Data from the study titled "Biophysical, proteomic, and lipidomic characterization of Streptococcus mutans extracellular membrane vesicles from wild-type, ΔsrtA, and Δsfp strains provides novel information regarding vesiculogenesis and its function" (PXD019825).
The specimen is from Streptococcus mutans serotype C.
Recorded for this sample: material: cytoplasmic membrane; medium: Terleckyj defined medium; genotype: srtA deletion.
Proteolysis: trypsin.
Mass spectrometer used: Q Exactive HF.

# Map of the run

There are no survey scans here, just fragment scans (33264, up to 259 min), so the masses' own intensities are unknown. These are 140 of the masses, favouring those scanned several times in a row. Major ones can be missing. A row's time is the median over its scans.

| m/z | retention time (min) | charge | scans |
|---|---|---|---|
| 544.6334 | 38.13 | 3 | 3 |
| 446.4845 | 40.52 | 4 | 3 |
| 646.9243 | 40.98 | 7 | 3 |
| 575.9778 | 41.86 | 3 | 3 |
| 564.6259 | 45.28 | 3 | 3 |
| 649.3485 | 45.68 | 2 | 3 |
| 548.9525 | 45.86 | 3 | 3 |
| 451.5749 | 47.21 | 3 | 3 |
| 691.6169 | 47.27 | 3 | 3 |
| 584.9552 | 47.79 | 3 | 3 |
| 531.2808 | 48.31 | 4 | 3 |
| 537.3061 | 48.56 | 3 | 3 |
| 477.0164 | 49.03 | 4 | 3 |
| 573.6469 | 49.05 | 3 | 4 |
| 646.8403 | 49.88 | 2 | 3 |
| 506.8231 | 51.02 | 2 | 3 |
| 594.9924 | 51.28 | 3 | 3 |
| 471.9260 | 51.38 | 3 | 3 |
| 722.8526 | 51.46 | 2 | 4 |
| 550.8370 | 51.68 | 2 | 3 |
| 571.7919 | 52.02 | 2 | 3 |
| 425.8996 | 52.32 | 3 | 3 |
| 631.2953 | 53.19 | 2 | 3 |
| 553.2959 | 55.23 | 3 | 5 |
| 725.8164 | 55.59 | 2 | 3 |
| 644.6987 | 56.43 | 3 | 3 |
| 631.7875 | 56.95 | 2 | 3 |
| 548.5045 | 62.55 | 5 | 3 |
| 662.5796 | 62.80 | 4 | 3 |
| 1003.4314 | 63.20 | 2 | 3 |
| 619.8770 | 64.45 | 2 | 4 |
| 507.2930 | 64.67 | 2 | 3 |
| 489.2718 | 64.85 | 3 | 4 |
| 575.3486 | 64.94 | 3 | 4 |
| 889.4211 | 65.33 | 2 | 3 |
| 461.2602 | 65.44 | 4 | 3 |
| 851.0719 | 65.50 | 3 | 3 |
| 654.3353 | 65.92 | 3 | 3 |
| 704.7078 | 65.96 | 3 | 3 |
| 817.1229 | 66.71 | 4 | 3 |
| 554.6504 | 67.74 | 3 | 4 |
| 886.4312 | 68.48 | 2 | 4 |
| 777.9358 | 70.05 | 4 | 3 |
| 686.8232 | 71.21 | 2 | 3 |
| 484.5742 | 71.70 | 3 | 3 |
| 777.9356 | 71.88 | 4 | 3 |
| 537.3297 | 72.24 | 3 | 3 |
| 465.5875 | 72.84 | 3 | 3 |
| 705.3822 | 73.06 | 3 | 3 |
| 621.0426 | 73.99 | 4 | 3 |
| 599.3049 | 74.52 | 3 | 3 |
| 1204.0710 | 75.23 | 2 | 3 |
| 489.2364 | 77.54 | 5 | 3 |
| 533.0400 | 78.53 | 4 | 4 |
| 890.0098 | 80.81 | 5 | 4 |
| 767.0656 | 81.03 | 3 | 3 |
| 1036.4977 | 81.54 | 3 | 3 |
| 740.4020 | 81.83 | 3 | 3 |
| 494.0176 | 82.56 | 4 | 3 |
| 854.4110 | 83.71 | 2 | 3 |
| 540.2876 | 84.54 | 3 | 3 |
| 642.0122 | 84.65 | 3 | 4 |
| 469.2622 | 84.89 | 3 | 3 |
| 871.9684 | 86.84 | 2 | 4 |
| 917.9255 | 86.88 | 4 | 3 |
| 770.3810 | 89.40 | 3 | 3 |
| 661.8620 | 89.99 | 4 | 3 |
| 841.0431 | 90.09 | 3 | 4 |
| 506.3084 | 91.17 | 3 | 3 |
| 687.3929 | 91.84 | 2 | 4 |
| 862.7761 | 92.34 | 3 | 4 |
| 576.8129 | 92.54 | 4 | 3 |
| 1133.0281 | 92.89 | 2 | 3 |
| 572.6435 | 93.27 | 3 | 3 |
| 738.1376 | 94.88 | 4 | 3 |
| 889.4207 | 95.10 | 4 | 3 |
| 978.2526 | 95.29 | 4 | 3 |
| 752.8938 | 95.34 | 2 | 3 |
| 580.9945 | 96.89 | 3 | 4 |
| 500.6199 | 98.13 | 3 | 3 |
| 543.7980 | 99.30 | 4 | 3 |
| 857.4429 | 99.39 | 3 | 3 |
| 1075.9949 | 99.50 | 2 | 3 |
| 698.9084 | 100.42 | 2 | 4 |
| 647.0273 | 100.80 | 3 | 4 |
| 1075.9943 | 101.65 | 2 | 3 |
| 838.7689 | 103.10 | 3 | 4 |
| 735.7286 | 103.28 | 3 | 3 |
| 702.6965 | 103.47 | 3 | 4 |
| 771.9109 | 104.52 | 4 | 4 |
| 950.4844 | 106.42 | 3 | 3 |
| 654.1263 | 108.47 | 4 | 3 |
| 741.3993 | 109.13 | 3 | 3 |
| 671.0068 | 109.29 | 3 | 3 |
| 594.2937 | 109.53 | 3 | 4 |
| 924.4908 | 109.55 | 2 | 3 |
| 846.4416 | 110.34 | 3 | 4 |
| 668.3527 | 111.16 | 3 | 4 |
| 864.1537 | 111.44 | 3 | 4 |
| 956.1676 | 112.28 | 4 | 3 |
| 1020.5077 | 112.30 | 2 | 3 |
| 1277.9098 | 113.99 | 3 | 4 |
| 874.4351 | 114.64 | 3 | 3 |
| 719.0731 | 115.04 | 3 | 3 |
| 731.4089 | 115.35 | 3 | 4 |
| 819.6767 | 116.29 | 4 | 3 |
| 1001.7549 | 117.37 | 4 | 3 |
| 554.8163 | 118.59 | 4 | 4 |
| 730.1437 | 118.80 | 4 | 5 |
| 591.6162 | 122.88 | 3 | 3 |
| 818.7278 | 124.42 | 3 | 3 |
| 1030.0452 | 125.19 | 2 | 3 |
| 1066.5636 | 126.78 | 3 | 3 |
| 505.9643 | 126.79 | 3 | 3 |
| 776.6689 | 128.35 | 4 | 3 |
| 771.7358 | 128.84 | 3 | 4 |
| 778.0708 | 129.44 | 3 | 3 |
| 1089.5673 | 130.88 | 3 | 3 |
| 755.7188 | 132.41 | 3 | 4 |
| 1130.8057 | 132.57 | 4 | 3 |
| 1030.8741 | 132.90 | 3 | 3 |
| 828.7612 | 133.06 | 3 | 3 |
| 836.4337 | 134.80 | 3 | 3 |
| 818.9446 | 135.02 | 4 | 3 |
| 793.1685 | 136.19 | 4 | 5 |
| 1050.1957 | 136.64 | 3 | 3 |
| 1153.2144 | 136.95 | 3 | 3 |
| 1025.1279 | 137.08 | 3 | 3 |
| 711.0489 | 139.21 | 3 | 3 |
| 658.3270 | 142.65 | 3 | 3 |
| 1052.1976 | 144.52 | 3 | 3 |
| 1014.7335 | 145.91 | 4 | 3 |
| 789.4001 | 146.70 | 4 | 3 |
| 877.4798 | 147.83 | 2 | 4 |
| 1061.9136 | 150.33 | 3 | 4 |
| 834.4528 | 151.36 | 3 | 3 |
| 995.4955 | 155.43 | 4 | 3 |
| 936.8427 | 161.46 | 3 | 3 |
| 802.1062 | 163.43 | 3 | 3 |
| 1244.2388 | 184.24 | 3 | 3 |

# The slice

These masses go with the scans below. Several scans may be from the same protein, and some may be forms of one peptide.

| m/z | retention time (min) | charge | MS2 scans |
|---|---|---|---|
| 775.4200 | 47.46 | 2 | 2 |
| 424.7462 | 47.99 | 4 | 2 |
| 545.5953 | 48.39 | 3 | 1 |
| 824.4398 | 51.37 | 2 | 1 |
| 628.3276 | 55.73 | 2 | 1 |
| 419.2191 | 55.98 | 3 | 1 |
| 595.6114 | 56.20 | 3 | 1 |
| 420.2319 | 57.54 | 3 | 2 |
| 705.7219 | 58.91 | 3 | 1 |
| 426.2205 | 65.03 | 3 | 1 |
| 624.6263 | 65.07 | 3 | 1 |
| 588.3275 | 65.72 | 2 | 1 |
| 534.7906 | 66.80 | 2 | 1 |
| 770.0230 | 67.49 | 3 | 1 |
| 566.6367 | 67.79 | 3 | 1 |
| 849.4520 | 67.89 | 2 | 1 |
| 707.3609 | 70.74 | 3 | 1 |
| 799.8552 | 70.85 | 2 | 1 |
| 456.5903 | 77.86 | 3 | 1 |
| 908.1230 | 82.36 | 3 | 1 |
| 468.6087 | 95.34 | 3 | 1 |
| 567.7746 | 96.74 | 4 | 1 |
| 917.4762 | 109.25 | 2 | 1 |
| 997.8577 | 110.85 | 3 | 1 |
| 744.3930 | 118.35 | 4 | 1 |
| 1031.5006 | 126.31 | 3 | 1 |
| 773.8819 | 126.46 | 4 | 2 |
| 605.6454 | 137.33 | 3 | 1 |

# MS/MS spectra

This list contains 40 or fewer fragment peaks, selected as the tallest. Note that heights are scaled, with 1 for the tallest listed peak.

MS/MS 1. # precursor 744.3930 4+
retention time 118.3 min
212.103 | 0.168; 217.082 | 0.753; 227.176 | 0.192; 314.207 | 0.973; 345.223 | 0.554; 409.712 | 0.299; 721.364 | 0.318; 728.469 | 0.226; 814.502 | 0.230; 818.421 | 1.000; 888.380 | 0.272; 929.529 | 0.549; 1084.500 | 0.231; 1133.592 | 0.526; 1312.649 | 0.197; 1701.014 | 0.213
Peak assignments: 814.502 is y8, 929.529 is y9, 314.207 is b3
ID: TVILPMSEKGEEPVISMGFDSPLAVLSK (60%)
From: Glutamate synthase large subunit (gltB, A0AAX1K0V6), if the peptide is right

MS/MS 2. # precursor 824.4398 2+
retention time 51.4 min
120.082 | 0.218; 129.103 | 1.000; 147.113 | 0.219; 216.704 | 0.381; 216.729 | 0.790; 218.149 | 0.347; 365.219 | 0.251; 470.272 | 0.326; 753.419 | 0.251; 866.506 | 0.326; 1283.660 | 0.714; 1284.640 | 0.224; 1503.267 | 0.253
Peak assignments: 147.113 is y1, 218.149 is y2, 365.219 is y3, 470.272 is b4, 753.419 is b7, 866.506 is b8, 1283.660 is b12, 129.103 is y1-H2O, 120.082 is imm F
ID: VRVDSPVLSSQDFAK (90%)
From: Glutamate synthase large subunit (gltB, A0AAX1K0V6)

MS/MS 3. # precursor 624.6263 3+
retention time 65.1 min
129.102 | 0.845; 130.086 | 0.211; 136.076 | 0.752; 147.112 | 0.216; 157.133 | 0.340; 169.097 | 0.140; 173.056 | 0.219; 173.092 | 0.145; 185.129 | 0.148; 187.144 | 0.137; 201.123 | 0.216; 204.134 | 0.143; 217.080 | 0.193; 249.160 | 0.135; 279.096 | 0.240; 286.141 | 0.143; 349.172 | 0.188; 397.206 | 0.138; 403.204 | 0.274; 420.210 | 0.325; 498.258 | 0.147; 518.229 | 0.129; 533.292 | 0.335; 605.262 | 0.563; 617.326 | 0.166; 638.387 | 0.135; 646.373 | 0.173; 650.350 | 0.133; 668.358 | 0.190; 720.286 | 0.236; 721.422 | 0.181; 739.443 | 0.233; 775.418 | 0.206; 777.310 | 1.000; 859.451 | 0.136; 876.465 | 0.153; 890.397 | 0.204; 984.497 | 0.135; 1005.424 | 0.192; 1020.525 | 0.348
Peak assignments: 403.204 is y3, 518.229 is y4, 605.262 is y5, 720.286 is y6, 777.310 is y7, 890.397 is y8, 1005.424 is y9, 286.141 is b3-H2O, 136.076 is imm Y
ID: TTTLSTVYDLGDSDNNR (90%)
From: Glutamate synthase large subunit (gltB, A0AAX1K0V6)
Probable co-eluting peptide: KLPAVETLGSTEIIASDK, 3+, precursor 624.68. Ions: 147.112 is y1, 349.172 is y3, 420.210 is y4, 533.292 is y5, 638.387 is b6, 646.373 is y6, 775.418 is y7, 876.465 is y8, 1020.525 is y10

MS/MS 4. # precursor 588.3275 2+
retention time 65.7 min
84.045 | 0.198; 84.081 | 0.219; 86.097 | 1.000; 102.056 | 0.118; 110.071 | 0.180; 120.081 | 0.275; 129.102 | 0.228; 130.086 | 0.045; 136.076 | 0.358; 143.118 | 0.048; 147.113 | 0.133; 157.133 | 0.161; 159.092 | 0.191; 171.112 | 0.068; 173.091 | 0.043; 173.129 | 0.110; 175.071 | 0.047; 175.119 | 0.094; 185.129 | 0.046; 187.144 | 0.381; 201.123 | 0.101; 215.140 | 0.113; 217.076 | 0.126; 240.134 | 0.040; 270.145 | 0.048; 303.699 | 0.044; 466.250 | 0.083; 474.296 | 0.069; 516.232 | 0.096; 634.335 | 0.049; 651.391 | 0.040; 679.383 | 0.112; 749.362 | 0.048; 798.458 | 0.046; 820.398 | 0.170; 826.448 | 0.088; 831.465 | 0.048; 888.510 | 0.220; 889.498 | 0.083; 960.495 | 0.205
Peak assignments: 147.113 is y1, 888.510 is y8, 175.071 is b2, 129.102 is y1-H2O, 130.086 is y1-NH3, 270.145 is b3-H2O, 84.045 is imm E-H2O, 84.081 is imm K-NH3, 86.097 is imm L/I, 102.056 is imm E
ID: SSISEDIAIIK (90%)
From: Pur operon repressor (purR, A0AAX1K0C5)

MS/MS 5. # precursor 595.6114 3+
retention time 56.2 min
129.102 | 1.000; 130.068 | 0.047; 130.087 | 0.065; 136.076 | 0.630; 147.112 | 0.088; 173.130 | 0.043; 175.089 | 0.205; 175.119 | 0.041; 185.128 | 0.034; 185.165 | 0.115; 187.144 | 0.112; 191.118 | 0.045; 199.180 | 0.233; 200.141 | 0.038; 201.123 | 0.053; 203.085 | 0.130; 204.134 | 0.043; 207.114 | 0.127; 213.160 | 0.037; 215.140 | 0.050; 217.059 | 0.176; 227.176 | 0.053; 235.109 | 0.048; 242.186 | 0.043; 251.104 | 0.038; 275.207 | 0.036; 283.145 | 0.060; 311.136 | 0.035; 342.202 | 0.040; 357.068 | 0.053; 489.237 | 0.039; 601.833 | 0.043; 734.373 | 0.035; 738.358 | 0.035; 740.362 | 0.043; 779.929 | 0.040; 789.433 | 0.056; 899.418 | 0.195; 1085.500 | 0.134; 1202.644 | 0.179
Peak assignments: 147.112 is y1, 204.134 is y2, 899.418 is y8, 1085.500 is y10, 203.085 is b2, 129.102 is y1-H2O, 130.087 is y1-NH3, 175.089 is a2, 136.076 is imm Y
ID: MAVSFYSVSDSDYKGK selected as M+1 (85%)
From: tRNA dimethylallyltransferase (miaA, Q8DT87)

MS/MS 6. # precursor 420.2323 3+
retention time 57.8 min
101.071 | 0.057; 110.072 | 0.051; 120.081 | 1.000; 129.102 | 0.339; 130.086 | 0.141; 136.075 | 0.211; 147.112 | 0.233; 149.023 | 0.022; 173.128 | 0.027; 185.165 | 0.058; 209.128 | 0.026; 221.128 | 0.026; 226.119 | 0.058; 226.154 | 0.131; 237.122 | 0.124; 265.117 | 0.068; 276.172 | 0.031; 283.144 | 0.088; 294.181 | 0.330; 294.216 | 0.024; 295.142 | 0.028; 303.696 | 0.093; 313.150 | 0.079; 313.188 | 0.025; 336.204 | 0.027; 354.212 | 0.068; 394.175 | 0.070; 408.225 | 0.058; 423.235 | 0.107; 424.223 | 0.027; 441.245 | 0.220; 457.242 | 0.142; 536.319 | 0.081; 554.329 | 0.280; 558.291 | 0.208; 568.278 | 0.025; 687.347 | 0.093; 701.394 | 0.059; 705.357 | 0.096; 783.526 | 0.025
Peak assignments: 147.112 is y1, 294.181 is y2, 457.242 is y3, 558.291 is y4, 705.357 is y5, 226.154 is b2, 354.212 is b3, 441.245 is b4, 221.128 is b4^2+, 554.329 is b5, 701.394 is b6, 129.102 is y1-H2O, 130.086 is y1-NH3, 276.172 is y2-H2O, 687.347 is y5-H2O, 209.128 is b2-NH3, 336.204 is b3-H2O, 423.235 is b4-H2O, 424.223 is b4-NH3, 536.319 is b5-H2O, 226.119 is internal PQ, 237.122 is internal TY-CO, 265.117 is internal TY, 295.142 is internal PQS-H2O, 313.150 is internal PQS, 101.071 is imm Q, 120.081 is imm F, 136.075 is imm Y
ID: KPQSLFTYFK (99%)
From: Glutamate synthase large subunit (gltB, A0AAX1K0V6)

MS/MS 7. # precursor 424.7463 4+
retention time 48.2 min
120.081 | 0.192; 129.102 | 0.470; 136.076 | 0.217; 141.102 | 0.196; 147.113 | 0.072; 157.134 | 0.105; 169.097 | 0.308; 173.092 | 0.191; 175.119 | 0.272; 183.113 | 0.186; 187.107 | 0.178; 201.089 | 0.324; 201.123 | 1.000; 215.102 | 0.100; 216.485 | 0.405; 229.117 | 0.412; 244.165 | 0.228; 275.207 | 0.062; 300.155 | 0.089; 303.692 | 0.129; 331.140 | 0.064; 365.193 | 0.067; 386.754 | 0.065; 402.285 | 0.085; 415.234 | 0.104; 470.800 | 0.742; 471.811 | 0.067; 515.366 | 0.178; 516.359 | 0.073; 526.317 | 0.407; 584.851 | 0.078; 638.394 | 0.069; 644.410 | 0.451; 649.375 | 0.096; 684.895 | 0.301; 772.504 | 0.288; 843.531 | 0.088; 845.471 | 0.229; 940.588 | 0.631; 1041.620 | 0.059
Peak assignments: 175.119 is y1, 402.285 is y3, 515.366 is y4, 644.410 is y5, 772.504 is y6, 386.754 is y6^2+, 843.531 is y7, 940.588 is y8, 470.800 is y8^2+, 584.851 is y10^2+, 649.375 is y11^2+, 684.895 is y12^2+, 215.102 is b2, 526.317 is y9-H2O^2+, 187.107 is a2, 141.102 is internal PA-CO, 169.097 is internal PA, 173.092 is internal AE-CO, 201.089 is internal AE, 201.123 is internal DL-CO, 229.117 is internal DL, 300.155 is internal DLA
ID: VDLAEVEPAKEIVKR (99%)
From: Glutamate synthase large subunit (gltB, A0AAX1K0V6)

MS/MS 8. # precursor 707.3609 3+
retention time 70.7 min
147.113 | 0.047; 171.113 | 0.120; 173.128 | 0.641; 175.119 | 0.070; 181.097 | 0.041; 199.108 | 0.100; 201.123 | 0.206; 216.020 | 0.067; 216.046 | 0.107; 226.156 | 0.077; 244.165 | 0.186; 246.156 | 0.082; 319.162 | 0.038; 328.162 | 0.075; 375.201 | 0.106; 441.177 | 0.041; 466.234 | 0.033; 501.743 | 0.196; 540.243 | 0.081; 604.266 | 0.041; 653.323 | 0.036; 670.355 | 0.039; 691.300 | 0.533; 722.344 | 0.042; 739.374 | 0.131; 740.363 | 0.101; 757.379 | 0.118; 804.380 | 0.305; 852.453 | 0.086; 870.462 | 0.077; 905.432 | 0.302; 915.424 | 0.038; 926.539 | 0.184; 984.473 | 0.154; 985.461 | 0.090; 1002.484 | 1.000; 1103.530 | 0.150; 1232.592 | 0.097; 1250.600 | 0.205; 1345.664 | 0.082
Peak assignments: 175.119 is y1, 246.156 is y2, 375.201 is y3, 604.266 is y5, 691.300 is y6, 804.380 is y7, 905.432 is y8, 1002.484 is y9, 501.743 is y9^2+, 1103.530 is y10, 1250.600 is y11, 870.462 is b10, 984.473 is y9-H2O, 985.461 is y9-NH3, 1232.592 is y11-H2O, 852.453 is b10-H2O, 171.113 is internal TP-CO, 173.128 is internal IS-CO, 181.097 is internal TP-H2O, 199.108 is internal TP, 201.123 is internal IS, 328.162 is internal NGGV
ID: TITGANGGVVFTPTISNDEAR (99%)
From: a variant or close relative of Pur operon repressor (purR, A0AAX1K0C5)

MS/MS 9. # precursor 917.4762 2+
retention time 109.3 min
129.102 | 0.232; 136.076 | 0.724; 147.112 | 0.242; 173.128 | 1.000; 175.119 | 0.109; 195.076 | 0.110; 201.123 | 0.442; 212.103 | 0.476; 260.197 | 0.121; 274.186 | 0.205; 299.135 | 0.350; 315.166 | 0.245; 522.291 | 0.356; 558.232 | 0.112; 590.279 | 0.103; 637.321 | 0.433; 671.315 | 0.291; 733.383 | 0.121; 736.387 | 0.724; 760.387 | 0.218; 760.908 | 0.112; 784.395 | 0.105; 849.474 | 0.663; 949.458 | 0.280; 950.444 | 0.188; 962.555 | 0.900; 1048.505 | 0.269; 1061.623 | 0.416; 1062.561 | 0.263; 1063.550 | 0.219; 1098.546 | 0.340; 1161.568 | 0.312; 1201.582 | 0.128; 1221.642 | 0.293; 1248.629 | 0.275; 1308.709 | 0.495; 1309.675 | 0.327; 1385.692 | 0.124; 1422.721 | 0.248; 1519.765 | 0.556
Peak assignments: 147.112 is y1, 260.197 is y2, 522.291 is y4, 637.321 is y5, 736.387 is y6, 849.474 is y7, 962.555 is y8, 1061.623 is y9, 1221.642 is y10, 1422.721 is y12, 1519.765 is y13, 760.387 is y13^2+, 201.123 is b2, 315.166 is b3, 1098.546 is b10, 129.102 is y1-H2O, 173.128 is a2, 212.103 is internal NP, 299.135 is internal PNS, 558.232 is internal PNSC(cam)V, 671.315 is internal PNSC(cam)VL
ID: SLNPNSC(cam)VLIVDDFLK (99%)
From: Pur operon repressor (purR, A0AAX1K0C5)

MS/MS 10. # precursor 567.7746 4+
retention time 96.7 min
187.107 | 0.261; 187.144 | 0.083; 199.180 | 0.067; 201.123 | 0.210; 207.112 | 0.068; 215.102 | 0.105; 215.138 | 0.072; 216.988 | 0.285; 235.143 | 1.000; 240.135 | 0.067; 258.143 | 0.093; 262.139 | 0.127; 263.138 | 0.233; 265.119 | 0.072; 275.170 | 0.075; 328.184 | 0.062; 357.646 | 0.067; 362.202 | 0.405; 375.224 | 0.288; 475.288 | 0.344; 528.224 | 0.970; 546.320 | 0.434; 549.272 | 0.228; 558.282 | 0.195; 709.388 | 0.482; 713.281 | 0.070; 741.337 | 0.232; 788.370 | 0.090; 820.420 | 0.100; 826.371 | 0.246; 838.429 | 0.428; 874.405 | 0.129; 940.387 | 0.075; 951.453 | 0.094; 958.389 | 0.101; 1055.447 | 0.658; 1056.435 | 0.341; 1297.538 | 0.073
Peak assignments: 275.170 is y2, 362.202 is y3, 475.288 is y4, 546.320 is y5, 709.388 is y6, 838.429 is y7, 263.138 is b2, 258.143 is y2-NH3, 820.420 is y7-H2O, 235.143 is a2, 201.123 is internal LS
ID: VYPSDFHEINDIEYALSQK (90%)
From: Glutamate synthase large subunit (gltB, A0AAX1K0V6)

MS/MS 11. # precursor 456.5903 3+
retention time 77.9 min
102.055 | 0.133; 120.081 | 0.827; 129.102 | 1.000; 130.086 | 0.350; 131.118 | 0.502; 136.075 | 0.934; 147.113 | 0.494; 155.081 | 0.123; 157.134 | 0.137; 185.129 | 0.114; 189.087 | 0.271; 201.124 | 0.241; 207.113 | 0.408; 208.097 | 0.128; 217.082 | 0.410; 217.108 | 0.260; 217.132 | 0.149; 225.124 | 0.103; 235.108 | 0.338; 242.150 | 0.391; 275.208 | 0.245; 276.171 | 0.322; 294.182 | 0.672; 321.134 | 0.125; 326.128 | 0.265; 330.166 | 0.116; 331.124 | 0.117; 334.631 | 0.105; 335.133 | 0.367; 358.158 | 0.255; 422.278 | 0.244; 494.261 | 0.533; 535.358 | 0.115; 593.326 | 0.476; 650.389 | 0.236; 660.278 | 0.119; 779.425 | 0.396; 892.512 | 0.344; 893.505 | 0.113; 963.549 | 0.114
Peak assignments: 147.113 is y1, 275.208 is y2, 422.278 is y3, 535.358 is y4, 650.389 is y5, 779.425 is y6, 892.512 is y7, 963.549 is y8, 242.150 is b2, 129.102 is y1-H2O, 130.086 is y1-NH3, 225.124 is b2-NH3, 358.158 is internal LED, 102.055 is imm E, 120.081 is imm F, 136.075 is imm Y
ID: LQYALEDLFKK (99%)
From: Glutamate synthase large subunit (gltB, A0AAX1K0V6)

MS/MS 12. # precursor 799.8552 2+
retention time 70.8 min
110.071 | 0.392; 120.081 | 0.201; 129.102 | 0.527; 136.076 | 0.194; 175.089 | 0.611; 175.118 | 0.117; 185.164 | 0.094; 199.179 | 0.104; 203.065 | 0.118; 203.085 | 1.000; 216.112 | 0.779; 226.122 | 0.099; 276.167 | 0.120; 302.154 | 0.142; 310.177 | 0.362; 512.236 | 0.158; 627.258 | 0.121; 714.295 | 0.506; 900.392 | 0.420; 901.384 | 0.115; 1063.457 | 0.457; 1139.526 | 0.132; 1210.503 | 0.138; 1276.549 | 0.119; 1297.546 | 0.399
Peak assignments: 310.177 is y2, 512.236 is y4, 627.258 is y5, 714.295 is y6, 900.392 is y8, 1063.457 is y9, 1297.546 is y11, 203.085 is b2, 302.154 is b3, 129.102 is y1-H2O, 175.089 is a2, 203.065 is internal SD, 120.081 is imm F, 136.076 is imm Y
ID: MAVSFYSVSDSDYK (99%)
From: tRNA dimethylallyltransferase (miaA, Q8DT87)

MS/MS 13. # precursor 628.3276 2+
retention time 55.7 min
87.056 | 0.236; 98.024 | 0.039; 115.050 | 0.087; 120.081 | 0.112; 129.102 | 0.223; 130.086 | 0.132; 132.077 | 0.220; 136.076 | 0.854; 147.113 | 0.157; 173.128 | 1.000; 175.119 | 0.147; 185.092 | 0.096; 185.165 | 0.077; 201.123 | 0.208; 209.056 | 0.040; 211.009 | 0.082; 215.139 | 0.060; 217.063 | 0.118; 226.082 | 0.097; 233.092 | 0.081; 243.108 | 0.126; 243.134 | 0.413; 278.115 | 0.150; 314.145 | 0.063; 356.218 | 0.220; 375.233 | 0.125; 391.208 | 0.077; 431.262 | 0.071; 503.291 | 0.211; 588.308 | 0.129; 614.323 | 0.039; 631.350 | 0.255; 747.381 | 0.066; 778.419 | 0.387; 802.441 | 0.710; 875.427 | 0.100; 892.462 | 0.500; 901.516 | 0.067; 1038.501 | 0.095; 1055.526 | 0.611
Peak assignments: 175.119 is y1, 375.233 is y3, 503.291 is y4, 631.350 is y5, 778.419 is y6, 892.462 is y7, 1055.526 is y8, 201.123 is b2, 614.323 is y5-NH3, 875.427 is y7-NH3, 1038.501 is y8-NH3, 173.128 is a2, 278.115 is internal YN, 87.056 is imm N, 120.081 is imm F, 136.076 is imm Y
ID: SIYNFQQSIR (99%)
From: Glutamate synthase large subunit (gltB, A0AAX1K0V6)

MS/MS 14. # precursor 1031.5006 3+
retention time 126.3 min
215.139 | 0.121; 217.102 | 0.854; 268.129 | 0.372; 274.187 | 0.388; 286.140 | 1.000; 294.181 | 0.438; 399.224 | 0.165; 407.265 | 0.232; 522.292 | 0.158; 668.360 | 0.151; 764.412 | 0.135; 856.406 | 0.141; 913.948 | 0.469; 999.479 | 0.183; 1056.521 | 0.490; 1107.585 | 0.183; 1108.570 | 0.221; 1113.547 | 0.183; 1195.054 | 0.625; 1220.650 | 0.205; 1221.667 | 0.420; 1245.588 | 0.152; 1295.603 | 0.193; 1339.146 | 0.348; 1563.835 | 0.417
Peak assignments: 294.181 is y2, 407.265 is y3, 522.292 is y4, 764.412 is y6, 999.479 is y17^2+, 1113.547 is y19^2+, 1195.054 is y20^2+, 1108.570 is y9-H2O, 286.140 is b3-H2O, 399.224 is b4-H2O, 215.139 is internal TL
ID: TTTLSTVYDLGDSDNNRLQYALEDLFK (90%)
From: Glutamate synthase large subunit (gltB, A0AAX1K0V6)

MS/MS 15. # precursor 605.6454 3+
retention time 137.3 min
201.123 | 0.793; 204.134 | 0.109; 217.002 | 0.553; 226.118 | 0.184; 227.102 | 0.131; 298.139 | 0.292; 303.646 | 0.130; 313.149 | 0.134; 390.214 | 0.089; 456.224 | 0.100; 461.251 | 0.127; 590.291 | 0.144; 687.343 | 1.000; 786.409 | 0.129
Peak assignments: 204.134 is y2, 390.214 is y3, 461.251 is y4, 590.291 is y5, 687.343 is y6, 786.409 is y7, 201.123 is a2, 226.118 is internal PQ, 227.102 is internal PE, 298.139 is internal PEA, 313.149 is internal PQS
ID: DIPQSLLMMVPEAWGK (90%)
From: Glutamate synthase large subunit (gltB, A0AAX1K0V6)

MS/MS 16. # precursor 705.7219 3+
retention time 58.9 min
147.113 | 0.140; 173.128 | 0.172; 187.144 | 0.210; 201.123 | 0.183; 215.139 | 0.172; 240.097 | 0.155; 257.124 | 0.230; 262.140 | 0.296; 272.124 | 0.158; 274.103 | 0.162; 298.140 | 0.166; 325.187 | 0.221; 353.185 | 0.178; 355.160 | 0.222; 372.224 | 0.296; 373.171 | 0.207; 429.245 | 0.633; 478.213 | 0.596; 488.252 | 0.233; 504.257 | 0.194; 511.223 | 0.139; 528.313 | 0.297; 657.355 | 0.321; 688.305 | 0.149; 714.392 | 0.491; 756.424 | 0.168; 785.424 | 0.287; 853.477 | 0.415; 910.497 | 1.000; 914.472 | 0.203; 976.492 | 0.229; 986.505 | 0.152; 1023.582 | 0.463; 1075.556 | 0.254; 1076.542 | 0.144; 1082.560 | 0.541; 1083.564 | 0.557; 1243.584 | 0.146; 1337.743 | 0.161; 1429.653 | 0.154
Peak assignments: 147.113 is y1, 372.224 is y4, 429.245 is y5, 528.313 is y6, 657.355 is y7, 756.424 is y8, 853.477 is y9, 910.497 is y10, 1023.582 is y11, 1337.743 is y14, 257.124 is b3, 201.123 is y2-NH3, 240.097 is b3-NH3, 353.185 is b4-NH3, 976.492 is b10-NH3, 488.252 is b10-H2O^2+, 1075.556 is b11-NH3, 785.424 is b16-H2O^2+
ID: QGALISAHSQVIGPVEVGPGAK (99%)
From: Serine acetyltransferase (cysE, A0AAX1K2D5)
Probable co-eluting peptide: VGDTVTLADC(cam)PAEAPLHGYK, 3+, precursor 705.34. Ions: 272.124 is b3, 373.171 is b4, 504.257 is y4, 714.392 is y6, 914.472 is y8, 1082.560 is y10

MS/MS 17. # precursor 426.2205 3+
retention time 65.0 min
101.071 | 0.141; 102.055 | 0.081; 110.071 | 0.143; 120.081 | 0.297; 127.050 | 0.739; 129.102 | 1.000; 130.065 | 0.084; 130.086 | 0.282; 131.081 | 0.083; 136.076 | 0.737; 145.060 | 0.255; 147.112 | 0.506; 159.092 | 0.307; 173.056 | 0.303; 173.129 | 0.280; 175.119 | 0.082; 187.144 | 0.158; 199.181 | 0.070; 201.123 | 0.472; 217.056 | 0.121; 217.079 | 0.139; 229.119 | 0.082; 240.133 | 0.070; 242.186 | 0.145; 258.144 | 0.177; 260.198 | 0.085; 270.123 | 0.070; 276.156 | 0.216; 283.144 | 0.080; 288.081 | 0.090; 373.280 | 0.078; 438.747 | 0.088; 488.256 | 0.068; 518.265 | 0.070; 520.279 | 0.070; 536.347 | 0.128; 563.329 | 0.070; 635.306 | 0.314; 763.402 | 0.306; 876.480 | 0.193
Peak assignments: 147.112 is y1, 276.156 is y2, 520.279 is y4, 635.306 is y5, 763.402 is y6, 876.480 is y7, 438.747 is y7^2+, 173.056 is b2, 288.081 is b3, 129.102 is y1-H2O, 130.086 is y1-NH3, 258.144 is y2-H2O, 145.060 is a2, 488.256 is internal LKDM, 102.055 is imm E
ID: GDDILKDMIEK (99%)
From: Glutamate synthase large subunit (gltB, A0AAX1K0V6)

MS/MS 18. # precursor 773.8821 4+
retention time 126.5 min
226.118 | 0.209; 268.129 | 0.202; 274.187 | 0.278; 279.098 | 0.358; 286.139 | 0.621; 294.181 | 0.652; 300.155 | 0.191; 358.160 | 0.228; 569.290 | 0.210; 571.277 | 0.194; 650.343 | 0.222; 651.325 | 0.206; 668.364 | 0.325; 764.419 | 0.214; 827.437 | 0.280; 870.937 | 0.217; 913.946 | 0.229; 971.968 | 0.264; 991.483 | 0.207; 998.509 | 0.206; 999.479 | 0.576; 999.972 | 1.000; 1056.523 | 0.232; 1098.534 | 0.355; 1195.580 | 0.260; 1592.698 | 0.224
Same neutral mass as scan 14, at another charge and at about the same time. Shared peaks include scan 14's y2, y6 and y17^2+.
Peak assignments: 294.181 is y2, 651.325 is y5, 764.419 is y6, 998.509 is y8, 999.479 is y17^2+, 286.139 is b3-H2O, 358.160 is internal LED, 999.972 is y17^2+ isotope
ID: TTTLSTVYDLGDSDNNRLQYALEDLFK (60%)
From: Glutamate synthase large subunit (gltB, A0AAX1K0V6), if the peptide is right

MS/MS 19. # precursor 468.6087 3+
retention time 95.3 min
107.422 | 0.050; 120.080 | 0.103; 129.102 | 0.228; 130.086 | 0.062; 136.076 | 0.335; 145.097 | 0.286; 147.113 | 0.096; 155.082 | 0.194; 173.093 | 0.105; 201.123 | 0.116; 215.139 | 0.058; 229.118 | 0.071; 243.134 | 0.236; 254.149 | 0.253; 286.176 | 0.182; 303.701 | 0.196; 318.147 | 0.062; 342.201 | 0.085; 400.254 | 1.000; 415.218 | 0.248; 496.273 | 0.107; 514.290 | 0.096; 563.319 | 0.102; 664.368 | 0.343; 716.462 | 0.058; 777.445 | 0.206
Peak assignments: 147.113 is y1, 400.254 is y4, 563.319 is y5, 664.368 is y6, 777.445 is y7, 173.093 is b2, 286.176 is b3, 415.218 is b4, 514.290 is b5, 129.102 is y1-H2O, 130.086 is y1-NH3, 155.082 is b2-H2O, 496.273 is b5-H2O, 145.097 is a2, 201.123 is internal EV-CO, 215.139 is internal LT, 229.118 is internal EV, 243.134 is internal LE, 254.149 is internal PGV, 318.147 is internal YPG, 342.201 is internal LEV, 136.076 is imm Y
ID: TALEVLLTYPGVK (99%)
From: Serine acetyltransferase (cysE, A0AAX1K2D5)

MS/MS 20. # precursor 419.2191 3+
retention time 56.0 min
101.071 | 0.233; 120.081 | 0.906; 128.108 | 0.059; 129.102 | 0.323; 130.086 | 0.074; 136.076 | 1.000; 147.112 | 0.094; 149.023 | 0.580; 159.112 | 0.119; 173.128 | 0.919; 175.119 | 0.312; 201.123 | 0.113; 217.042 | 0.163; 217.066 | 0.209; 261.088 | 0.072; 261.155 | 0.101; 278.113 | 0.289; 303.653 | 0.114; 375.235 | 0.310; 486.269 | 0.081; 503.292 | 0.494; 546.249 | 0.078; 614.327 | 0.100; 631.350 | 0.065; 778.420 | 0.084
The same neutral mass as scan 13, in a different charge state and at about the same time. The peaks in common include that scan's b2, y1, y3, y4, y5 and y6.
Peak assignments: 175.119 is y1, 375.235 is y3, 503.292 is y4, 631.350 is y5, 778.420 is y6, 201.123 is b2, 486.269 is y4-NH3, 614.327 is y5-NH3, 173.128 is a2, 278.113 is internal YN, 101.071 is imm Q, 120.081 is imm F, 136.076 is imm Y
ID: SIYNFQQSIR (99%)
From: Glutamate synthase large subunit (gltB, A0AAX1K0V6)

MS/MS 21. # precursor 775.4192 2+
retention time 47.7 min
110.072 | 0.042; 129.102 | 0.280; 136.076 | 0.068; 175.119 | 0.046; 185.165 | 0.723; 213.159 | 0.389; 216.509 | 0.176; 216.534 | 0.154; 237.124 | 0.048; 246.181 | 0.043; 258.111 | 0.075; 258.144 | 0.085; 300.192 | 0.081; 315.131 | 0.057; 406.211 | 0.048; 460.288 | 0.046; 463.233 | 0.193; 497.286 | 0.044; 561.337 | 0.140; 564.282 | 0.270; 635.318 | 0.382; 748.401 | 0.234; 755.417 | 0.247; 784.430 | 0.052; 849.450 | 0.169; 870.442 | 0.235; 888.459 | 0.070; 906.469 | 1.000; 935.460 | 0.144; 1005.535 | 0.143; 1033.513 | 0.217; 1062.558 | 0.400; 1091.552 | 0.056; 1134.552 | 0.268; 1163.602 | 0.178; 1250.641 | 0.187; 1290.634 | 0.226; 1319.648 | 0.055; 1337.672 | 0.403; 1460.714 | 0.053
Peak assignments: 246.181 is y2, 406.211 is y3, 463.233 is y4, 564.282 is y5, 635.318 is y6, 748.401 is y7, 849.450 is y8, 906.469 is y9, 1005.535 is y10, 1062.558 is y11, 1163.602 is y12, 1250.641 is y13, 1337.672 is y14, 213.159 is b2, 300.192 is b3, 129.102 is y1-H2O, 888.459 is y9-H2O, 185.165 is a2, 258.144 is internal TGV
ID: LVSSTGVGTIATGC(cam)VK (99%)
From: Glutamate synthase large subunit (gltB, A0AAX1K0V6)

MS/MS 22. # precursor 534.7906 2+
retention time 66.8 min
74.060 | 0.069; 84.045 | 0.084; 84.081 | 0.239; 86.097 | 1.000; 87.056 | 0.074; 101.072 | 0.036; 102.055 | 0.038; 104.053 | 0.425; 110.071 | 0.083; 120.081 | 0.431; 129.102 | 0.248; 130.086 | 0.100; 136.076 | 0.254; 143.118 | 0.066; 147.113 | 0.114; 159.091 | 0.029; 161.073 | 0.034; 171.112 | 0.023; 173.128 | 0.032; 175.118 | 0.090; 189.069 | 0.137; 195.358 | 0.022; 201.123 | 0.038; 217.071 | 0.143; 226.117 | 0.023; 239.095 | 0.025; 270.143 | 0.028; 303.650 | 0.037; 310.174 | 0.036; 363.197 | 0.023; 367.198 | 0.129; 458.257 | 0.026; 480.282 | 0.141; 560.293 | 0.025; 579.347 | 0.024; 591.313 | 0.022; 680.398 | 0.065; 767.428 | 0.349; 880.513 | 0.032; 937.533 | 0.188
Peak assignments: 147.113 is y1, 310.174 is y2, 367.198 is y3, 480.282 is y4, 579.347 is y5, 680.398 is y6, 767.428 is y7, 880.513 is y8, 937.533 is y9, 189.069 is b2, 129.102 is y1-H2O, 130.086 is y1-NH3, 161.073 is a2, 143.118 is internal GI-CO, 171.112 is internal GI, 173.128 is internal IS-CO, 201.123 is internal IS, 74.060 is imm T, 84.081 is imm K-NH3, 86.097 is imm L/I, 104.053 is imm M, 136.076 is imm Y
ID: MGISTVLGYK (99%)
From: Glutamate synthase large subunit (gltB, A0AAX1K0V6)

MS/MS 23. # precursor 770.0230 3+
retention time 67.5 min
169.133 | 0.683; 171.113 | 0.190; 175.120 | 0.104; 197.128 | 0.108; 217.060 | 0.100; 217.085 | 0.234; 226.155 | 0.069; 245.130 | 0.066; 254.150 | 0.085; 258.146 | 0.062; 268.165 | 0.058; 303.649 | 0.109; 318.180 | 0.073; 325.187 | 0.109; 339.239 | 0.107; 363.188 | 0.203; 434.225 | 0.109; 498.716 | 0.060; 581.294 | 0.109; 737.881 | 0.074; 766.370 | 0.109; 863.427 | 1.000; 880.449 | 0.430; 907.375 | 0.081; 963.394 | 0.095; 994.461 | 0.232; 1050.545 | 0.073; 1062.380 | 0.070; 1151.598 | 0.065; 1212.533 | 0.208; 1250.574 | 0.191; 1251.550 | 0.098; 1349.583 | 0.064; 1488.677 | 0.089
Peak assignments: nothing assigned
ID: none found

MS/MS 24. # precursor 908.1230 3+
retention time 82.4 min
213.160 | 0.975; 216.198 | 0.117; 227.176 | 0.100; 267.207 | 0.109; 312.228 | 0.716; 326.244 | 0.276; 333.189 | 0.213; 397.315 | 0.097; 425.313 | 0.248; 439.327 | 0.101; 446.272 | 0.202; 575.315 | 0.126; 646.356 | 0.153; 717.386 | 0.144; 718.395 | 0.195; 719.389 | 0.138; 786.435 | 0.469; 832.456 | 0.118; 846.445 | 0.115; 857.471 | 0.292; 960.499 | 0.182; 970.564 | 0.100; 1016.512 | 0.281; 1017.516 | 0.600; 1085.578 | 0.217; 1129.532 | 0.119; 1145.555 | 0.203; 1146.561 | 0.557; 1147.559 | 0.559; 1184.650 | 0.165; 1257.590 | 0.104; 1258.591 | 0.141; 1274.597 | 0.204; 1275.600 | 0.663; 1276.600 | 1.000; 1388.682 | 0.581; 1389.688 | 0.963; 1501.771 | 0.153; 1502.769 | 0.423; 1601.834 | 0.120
Peak assignments: 786.435 is y7, 857.471 is y8, 970.564 is y9, 1085.578 is y10, 1184.650 is y11, 832.456 is b7
ID: TKDNFLIC(cam)SSESGVVDIAPSQVVEK (90%)
From: Glutamate synthase large subunit (gltB, A0AAX1K0V6)

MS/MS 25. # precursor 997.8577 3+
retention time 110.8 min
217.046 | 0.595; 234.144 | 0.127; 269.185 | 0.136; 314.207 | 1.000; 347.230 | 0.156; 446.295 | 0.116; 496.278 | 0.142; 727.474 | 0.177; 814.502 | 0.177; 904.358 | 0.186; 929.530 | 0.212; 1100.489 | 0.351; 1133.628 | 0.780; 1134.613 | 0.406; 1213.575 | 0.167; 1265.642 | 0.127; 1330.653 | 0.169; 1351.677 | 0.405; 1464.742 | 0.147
Peak assignments: 234.144 is y2, 347.230 is y3, 446.295 is y4, 727.474 is y7, 814.502 is y8, 929.530 is y9, 1133.628 is y11, 1351.677 is y13, 314.207 is b3, 1330.653 is b12
ID: TVILPM(ox)SEKGEEPVISMGFDSPLAVLSK selected as M+1 (90%)
From: Glutamate synthase large subunit (gltB, A0AAX1K0V6)

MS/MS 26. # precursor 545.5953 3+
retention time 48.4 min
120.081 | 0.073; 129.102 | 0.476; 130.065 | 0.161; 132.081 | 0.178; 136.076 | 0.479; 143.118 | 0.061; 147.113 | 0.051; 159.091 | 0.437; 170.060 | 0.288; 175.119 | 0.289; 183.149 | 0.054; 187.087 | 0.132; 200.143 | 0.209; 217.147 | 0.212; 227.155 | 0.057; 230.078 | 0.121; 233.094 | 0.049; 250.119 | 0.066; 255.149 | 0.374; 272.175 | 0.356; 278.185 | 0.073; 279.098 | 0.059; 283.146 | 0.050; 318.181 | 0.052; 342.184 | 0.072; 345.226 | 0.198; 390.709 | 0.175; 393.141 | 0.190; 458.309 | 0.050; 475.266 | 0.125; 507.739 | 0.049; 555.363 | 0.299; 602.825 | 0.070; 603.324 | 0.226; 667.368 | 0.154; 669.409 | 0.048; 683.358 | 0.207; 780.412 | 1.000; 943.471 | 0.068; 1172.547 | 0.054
Peak assignments: 175.119 is y1, 475.266 is y4, 683.358 is y6, 342.184 is y6^2+, 780.412 is y7, 390.709 is y7^2+, 943.471 is y8, 1172.547 is y10, 272.175 is a2, 230.078 is internal DN, 279.098 is internal YD, 393.141 is internal YDN, 136.076 is imm Y, 159.091 is imm W
ID: WLYDNYPHAQATR (99%)
From: tRNA dimethylallyltransferase (miaA, Q8DT87)

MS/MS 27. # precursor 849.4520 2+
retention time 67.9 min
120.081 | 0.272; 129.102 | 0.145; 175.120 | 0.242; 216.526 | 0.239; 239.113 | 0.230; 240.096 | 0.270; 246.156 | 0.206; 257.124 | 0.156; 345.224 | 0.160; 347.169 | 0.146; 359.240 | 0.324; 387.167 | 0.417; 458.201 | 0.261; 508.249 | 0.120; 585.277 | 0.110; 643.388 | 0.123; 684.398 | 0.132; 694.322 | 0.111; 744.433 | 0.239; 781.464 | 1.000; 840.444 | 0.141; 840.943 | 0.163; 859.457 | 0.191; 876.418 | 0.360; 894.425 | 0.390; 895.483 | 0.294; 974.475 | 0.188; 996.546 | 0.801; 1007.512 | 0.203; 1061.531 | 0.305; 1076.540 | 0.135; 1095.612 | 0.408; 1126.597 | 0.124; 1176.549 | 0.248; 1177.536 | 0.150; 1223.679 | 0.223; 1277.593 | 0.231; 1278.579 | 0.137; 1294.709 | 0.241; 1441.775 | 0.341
Peak assignments: 175.120 is y1, 359.240 is y3, 684.398 is y6, 781.464 is y7, 996.546 is y9, 1095.612 is y10, 1223.679 is y11, 1294.709 is y12, 1441.775 is y13, 257.124 is b2, 239.113 is b2-H2O, 240.096 is b2-NH3, 387.167 is b3-NH3, 458.201 is b4-NH3, 585.277 is b5-H2O, 840.444 is precursor-H2O^2+, 840.943 is precursor-NH3^2+, 347.169 is internal QFA, 120.081 is imm F
ID: QQFAQVTNPPIDAIR (99%)
From: Glutamate synthase large subunit (gltB, A0AAX1K0V6)

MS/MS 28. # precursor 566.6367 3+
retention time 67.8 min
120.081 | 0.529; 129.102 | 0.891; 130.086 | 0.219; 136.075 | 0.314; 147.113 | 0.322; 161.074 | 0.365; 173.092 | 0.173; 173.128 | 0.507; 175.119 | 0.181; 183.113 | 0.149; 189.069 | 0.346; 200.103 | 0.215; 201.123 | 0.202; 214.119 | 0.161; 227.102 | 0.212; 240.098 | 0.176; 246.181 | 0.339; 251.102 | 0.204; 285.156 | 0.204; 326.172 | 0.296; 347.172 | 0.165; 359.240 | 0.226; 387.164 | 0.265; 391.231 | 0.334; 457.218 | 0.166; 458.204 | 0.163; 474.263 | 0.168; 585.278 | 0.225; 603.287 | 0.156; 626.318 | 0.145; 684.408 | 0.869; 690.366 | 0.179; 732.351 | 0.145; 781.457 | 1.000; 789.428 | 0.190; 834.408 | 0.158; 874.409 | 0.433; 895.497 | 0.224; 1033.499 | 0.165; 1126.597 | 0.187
The same neutral mass as scan 27, in a different charge state and at about the same time. Recurring here: that scan's y1, y3, y6 and y7.
Peak assignments: 175.119 is y1, 359.240 is y3, 474.263 is y4, 684.408 is y6, 781.457 is y7, 391.231 is y7^2+, 895.497 is y8, 603.287 is b5, 240.098 is b2-NH3, 387.164 is b3-NH3, 457.218 is b4-H2O, 458.204 is b4-NH3, 585.278 is b5-H2O, 173.128 is internal VT-CO, 183.113 is internal VT-H2O, 200.103 is internal AQ, 201.123 is internal VT, 326.172 is internal PID, 347.172 is internal QFA, 120.081 is imm F
ID: QQFAQVTNPPIDAIR (99%)
From: Glutamate synthase large subunit (gltB, A0AAX1K0V6)

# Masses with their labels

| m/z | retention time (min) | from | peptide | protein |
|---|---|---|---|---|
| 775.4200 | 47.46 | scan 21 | LVSSTGVGTIATGC(cam)VK | gltB |
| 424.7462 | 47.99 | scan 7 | VDLAEVEPAKEIVKR | gltB |
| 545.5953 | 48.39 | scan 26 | WLYDNYPHAQATR | miaA |
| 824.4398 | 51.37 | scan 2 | VRVDSPVLSSQDFAK | gltB |
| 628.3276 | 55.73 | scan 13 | SIYNFQQSIR | gltB |
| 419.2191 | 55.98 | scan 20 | SIYNFQQSIR | gltB |
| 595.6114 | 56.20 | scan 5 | MAVSFYSVSDSDYKGK selected as M+1 | miaA |
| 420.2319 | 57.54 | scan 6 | KPQSLFTYFK | gltB |
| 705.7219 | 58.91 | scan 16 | QGALISAHSQVIGPVEVGPGAK | cysE |
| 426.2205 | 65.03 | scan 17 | GDDILKDMIEK | gltB |
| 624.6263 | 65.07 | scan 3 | TTTLSTVYDLGDSDNNR | gltB |
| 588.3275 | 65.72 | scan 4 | SSISEDIAIIK | purR |
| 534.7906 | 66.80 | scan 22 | MGISTVLGYK | gltB |
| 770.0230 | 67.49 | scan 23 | no label | - |
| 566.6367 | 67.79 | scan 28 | QQFAQVTNPPIDAIR | gltB |
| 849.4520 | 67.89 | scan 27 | QQFAQVTNPPIDAIR | gltB |
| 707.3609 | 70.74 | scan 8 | TITGANGGVVFTPTISNDEAR | a variant or close relative of purR |
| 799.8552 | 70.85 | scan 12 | MAVSFYSVSDSDYK | miaA |
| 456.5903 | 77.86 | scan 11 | LQYALEDLFKK | gltB |
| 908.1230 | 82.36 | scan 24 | TKDNFLIC(cam)SSESGVVDIAPSQVVEK | gltB |
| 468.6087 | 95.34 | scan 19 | TALEVLLTYPGVK | cysE |
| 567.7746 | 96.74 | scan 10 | VYPSDFHEINDIEYALSQK | gltB |
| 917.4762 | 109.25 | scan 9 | SLNPNSC(cam)VLIVDDFLK | purR |
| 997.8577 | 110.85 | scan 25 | TVILPM(ox)SEKGEEPVISMGFDSPLAVLSK selected as M+1 | gltB |
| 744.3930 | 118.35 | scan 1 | TVILPMSEKGEEPVISMGFDSPLAVLSK (uncertain) | gltB, if the peptide is right |
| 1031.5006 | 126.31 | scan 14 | TTTLSTVYDLGDSDNNRLQYALEDLFK | gltB |
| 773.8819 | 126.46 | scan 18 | TTTLSTVYDLGDSDNNRLQYALEDLFK (uncertain) | gltB, if the peptide is right |
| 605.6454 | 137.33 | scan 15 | DIPQSLLMMVPEAWGK | gltB |

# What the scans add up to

- Scans 2, 3, 6, 7, 10, 11, 13, 14, 15, 17, 20, 21, 22, 24, 25, 27 and 28: 15 peptides of Glutamate synthase large subunit (gltB, A0AAX1K0V6). These scans cover residues 295-310, 363-387, 463-515, 543-557, 568-595, 706-715, 790-799, 837-851, 999-1014, 1414-1424 and 1451-1469 of its 1505 residues. Scans 1 and 18 may belong here too.
- Scans 4, 8 and 9: 3 peptides of Pur operon repressor (purR, A0AAX1K0C5) or of its close relatives.
- Scans 5, 12 and 26: 3 peptides of tRNA dimethylallyltransferase (miaA, Q8DT87). These scans cover residues 213-225 and 268-283 of its 294 residues.
- Scans 16 and 19: 2 peptides of Serine acetyltransferase (cysE, A0AAX1K2D5). These scans cover residues 20-32 and 121-142 of its 205 residues.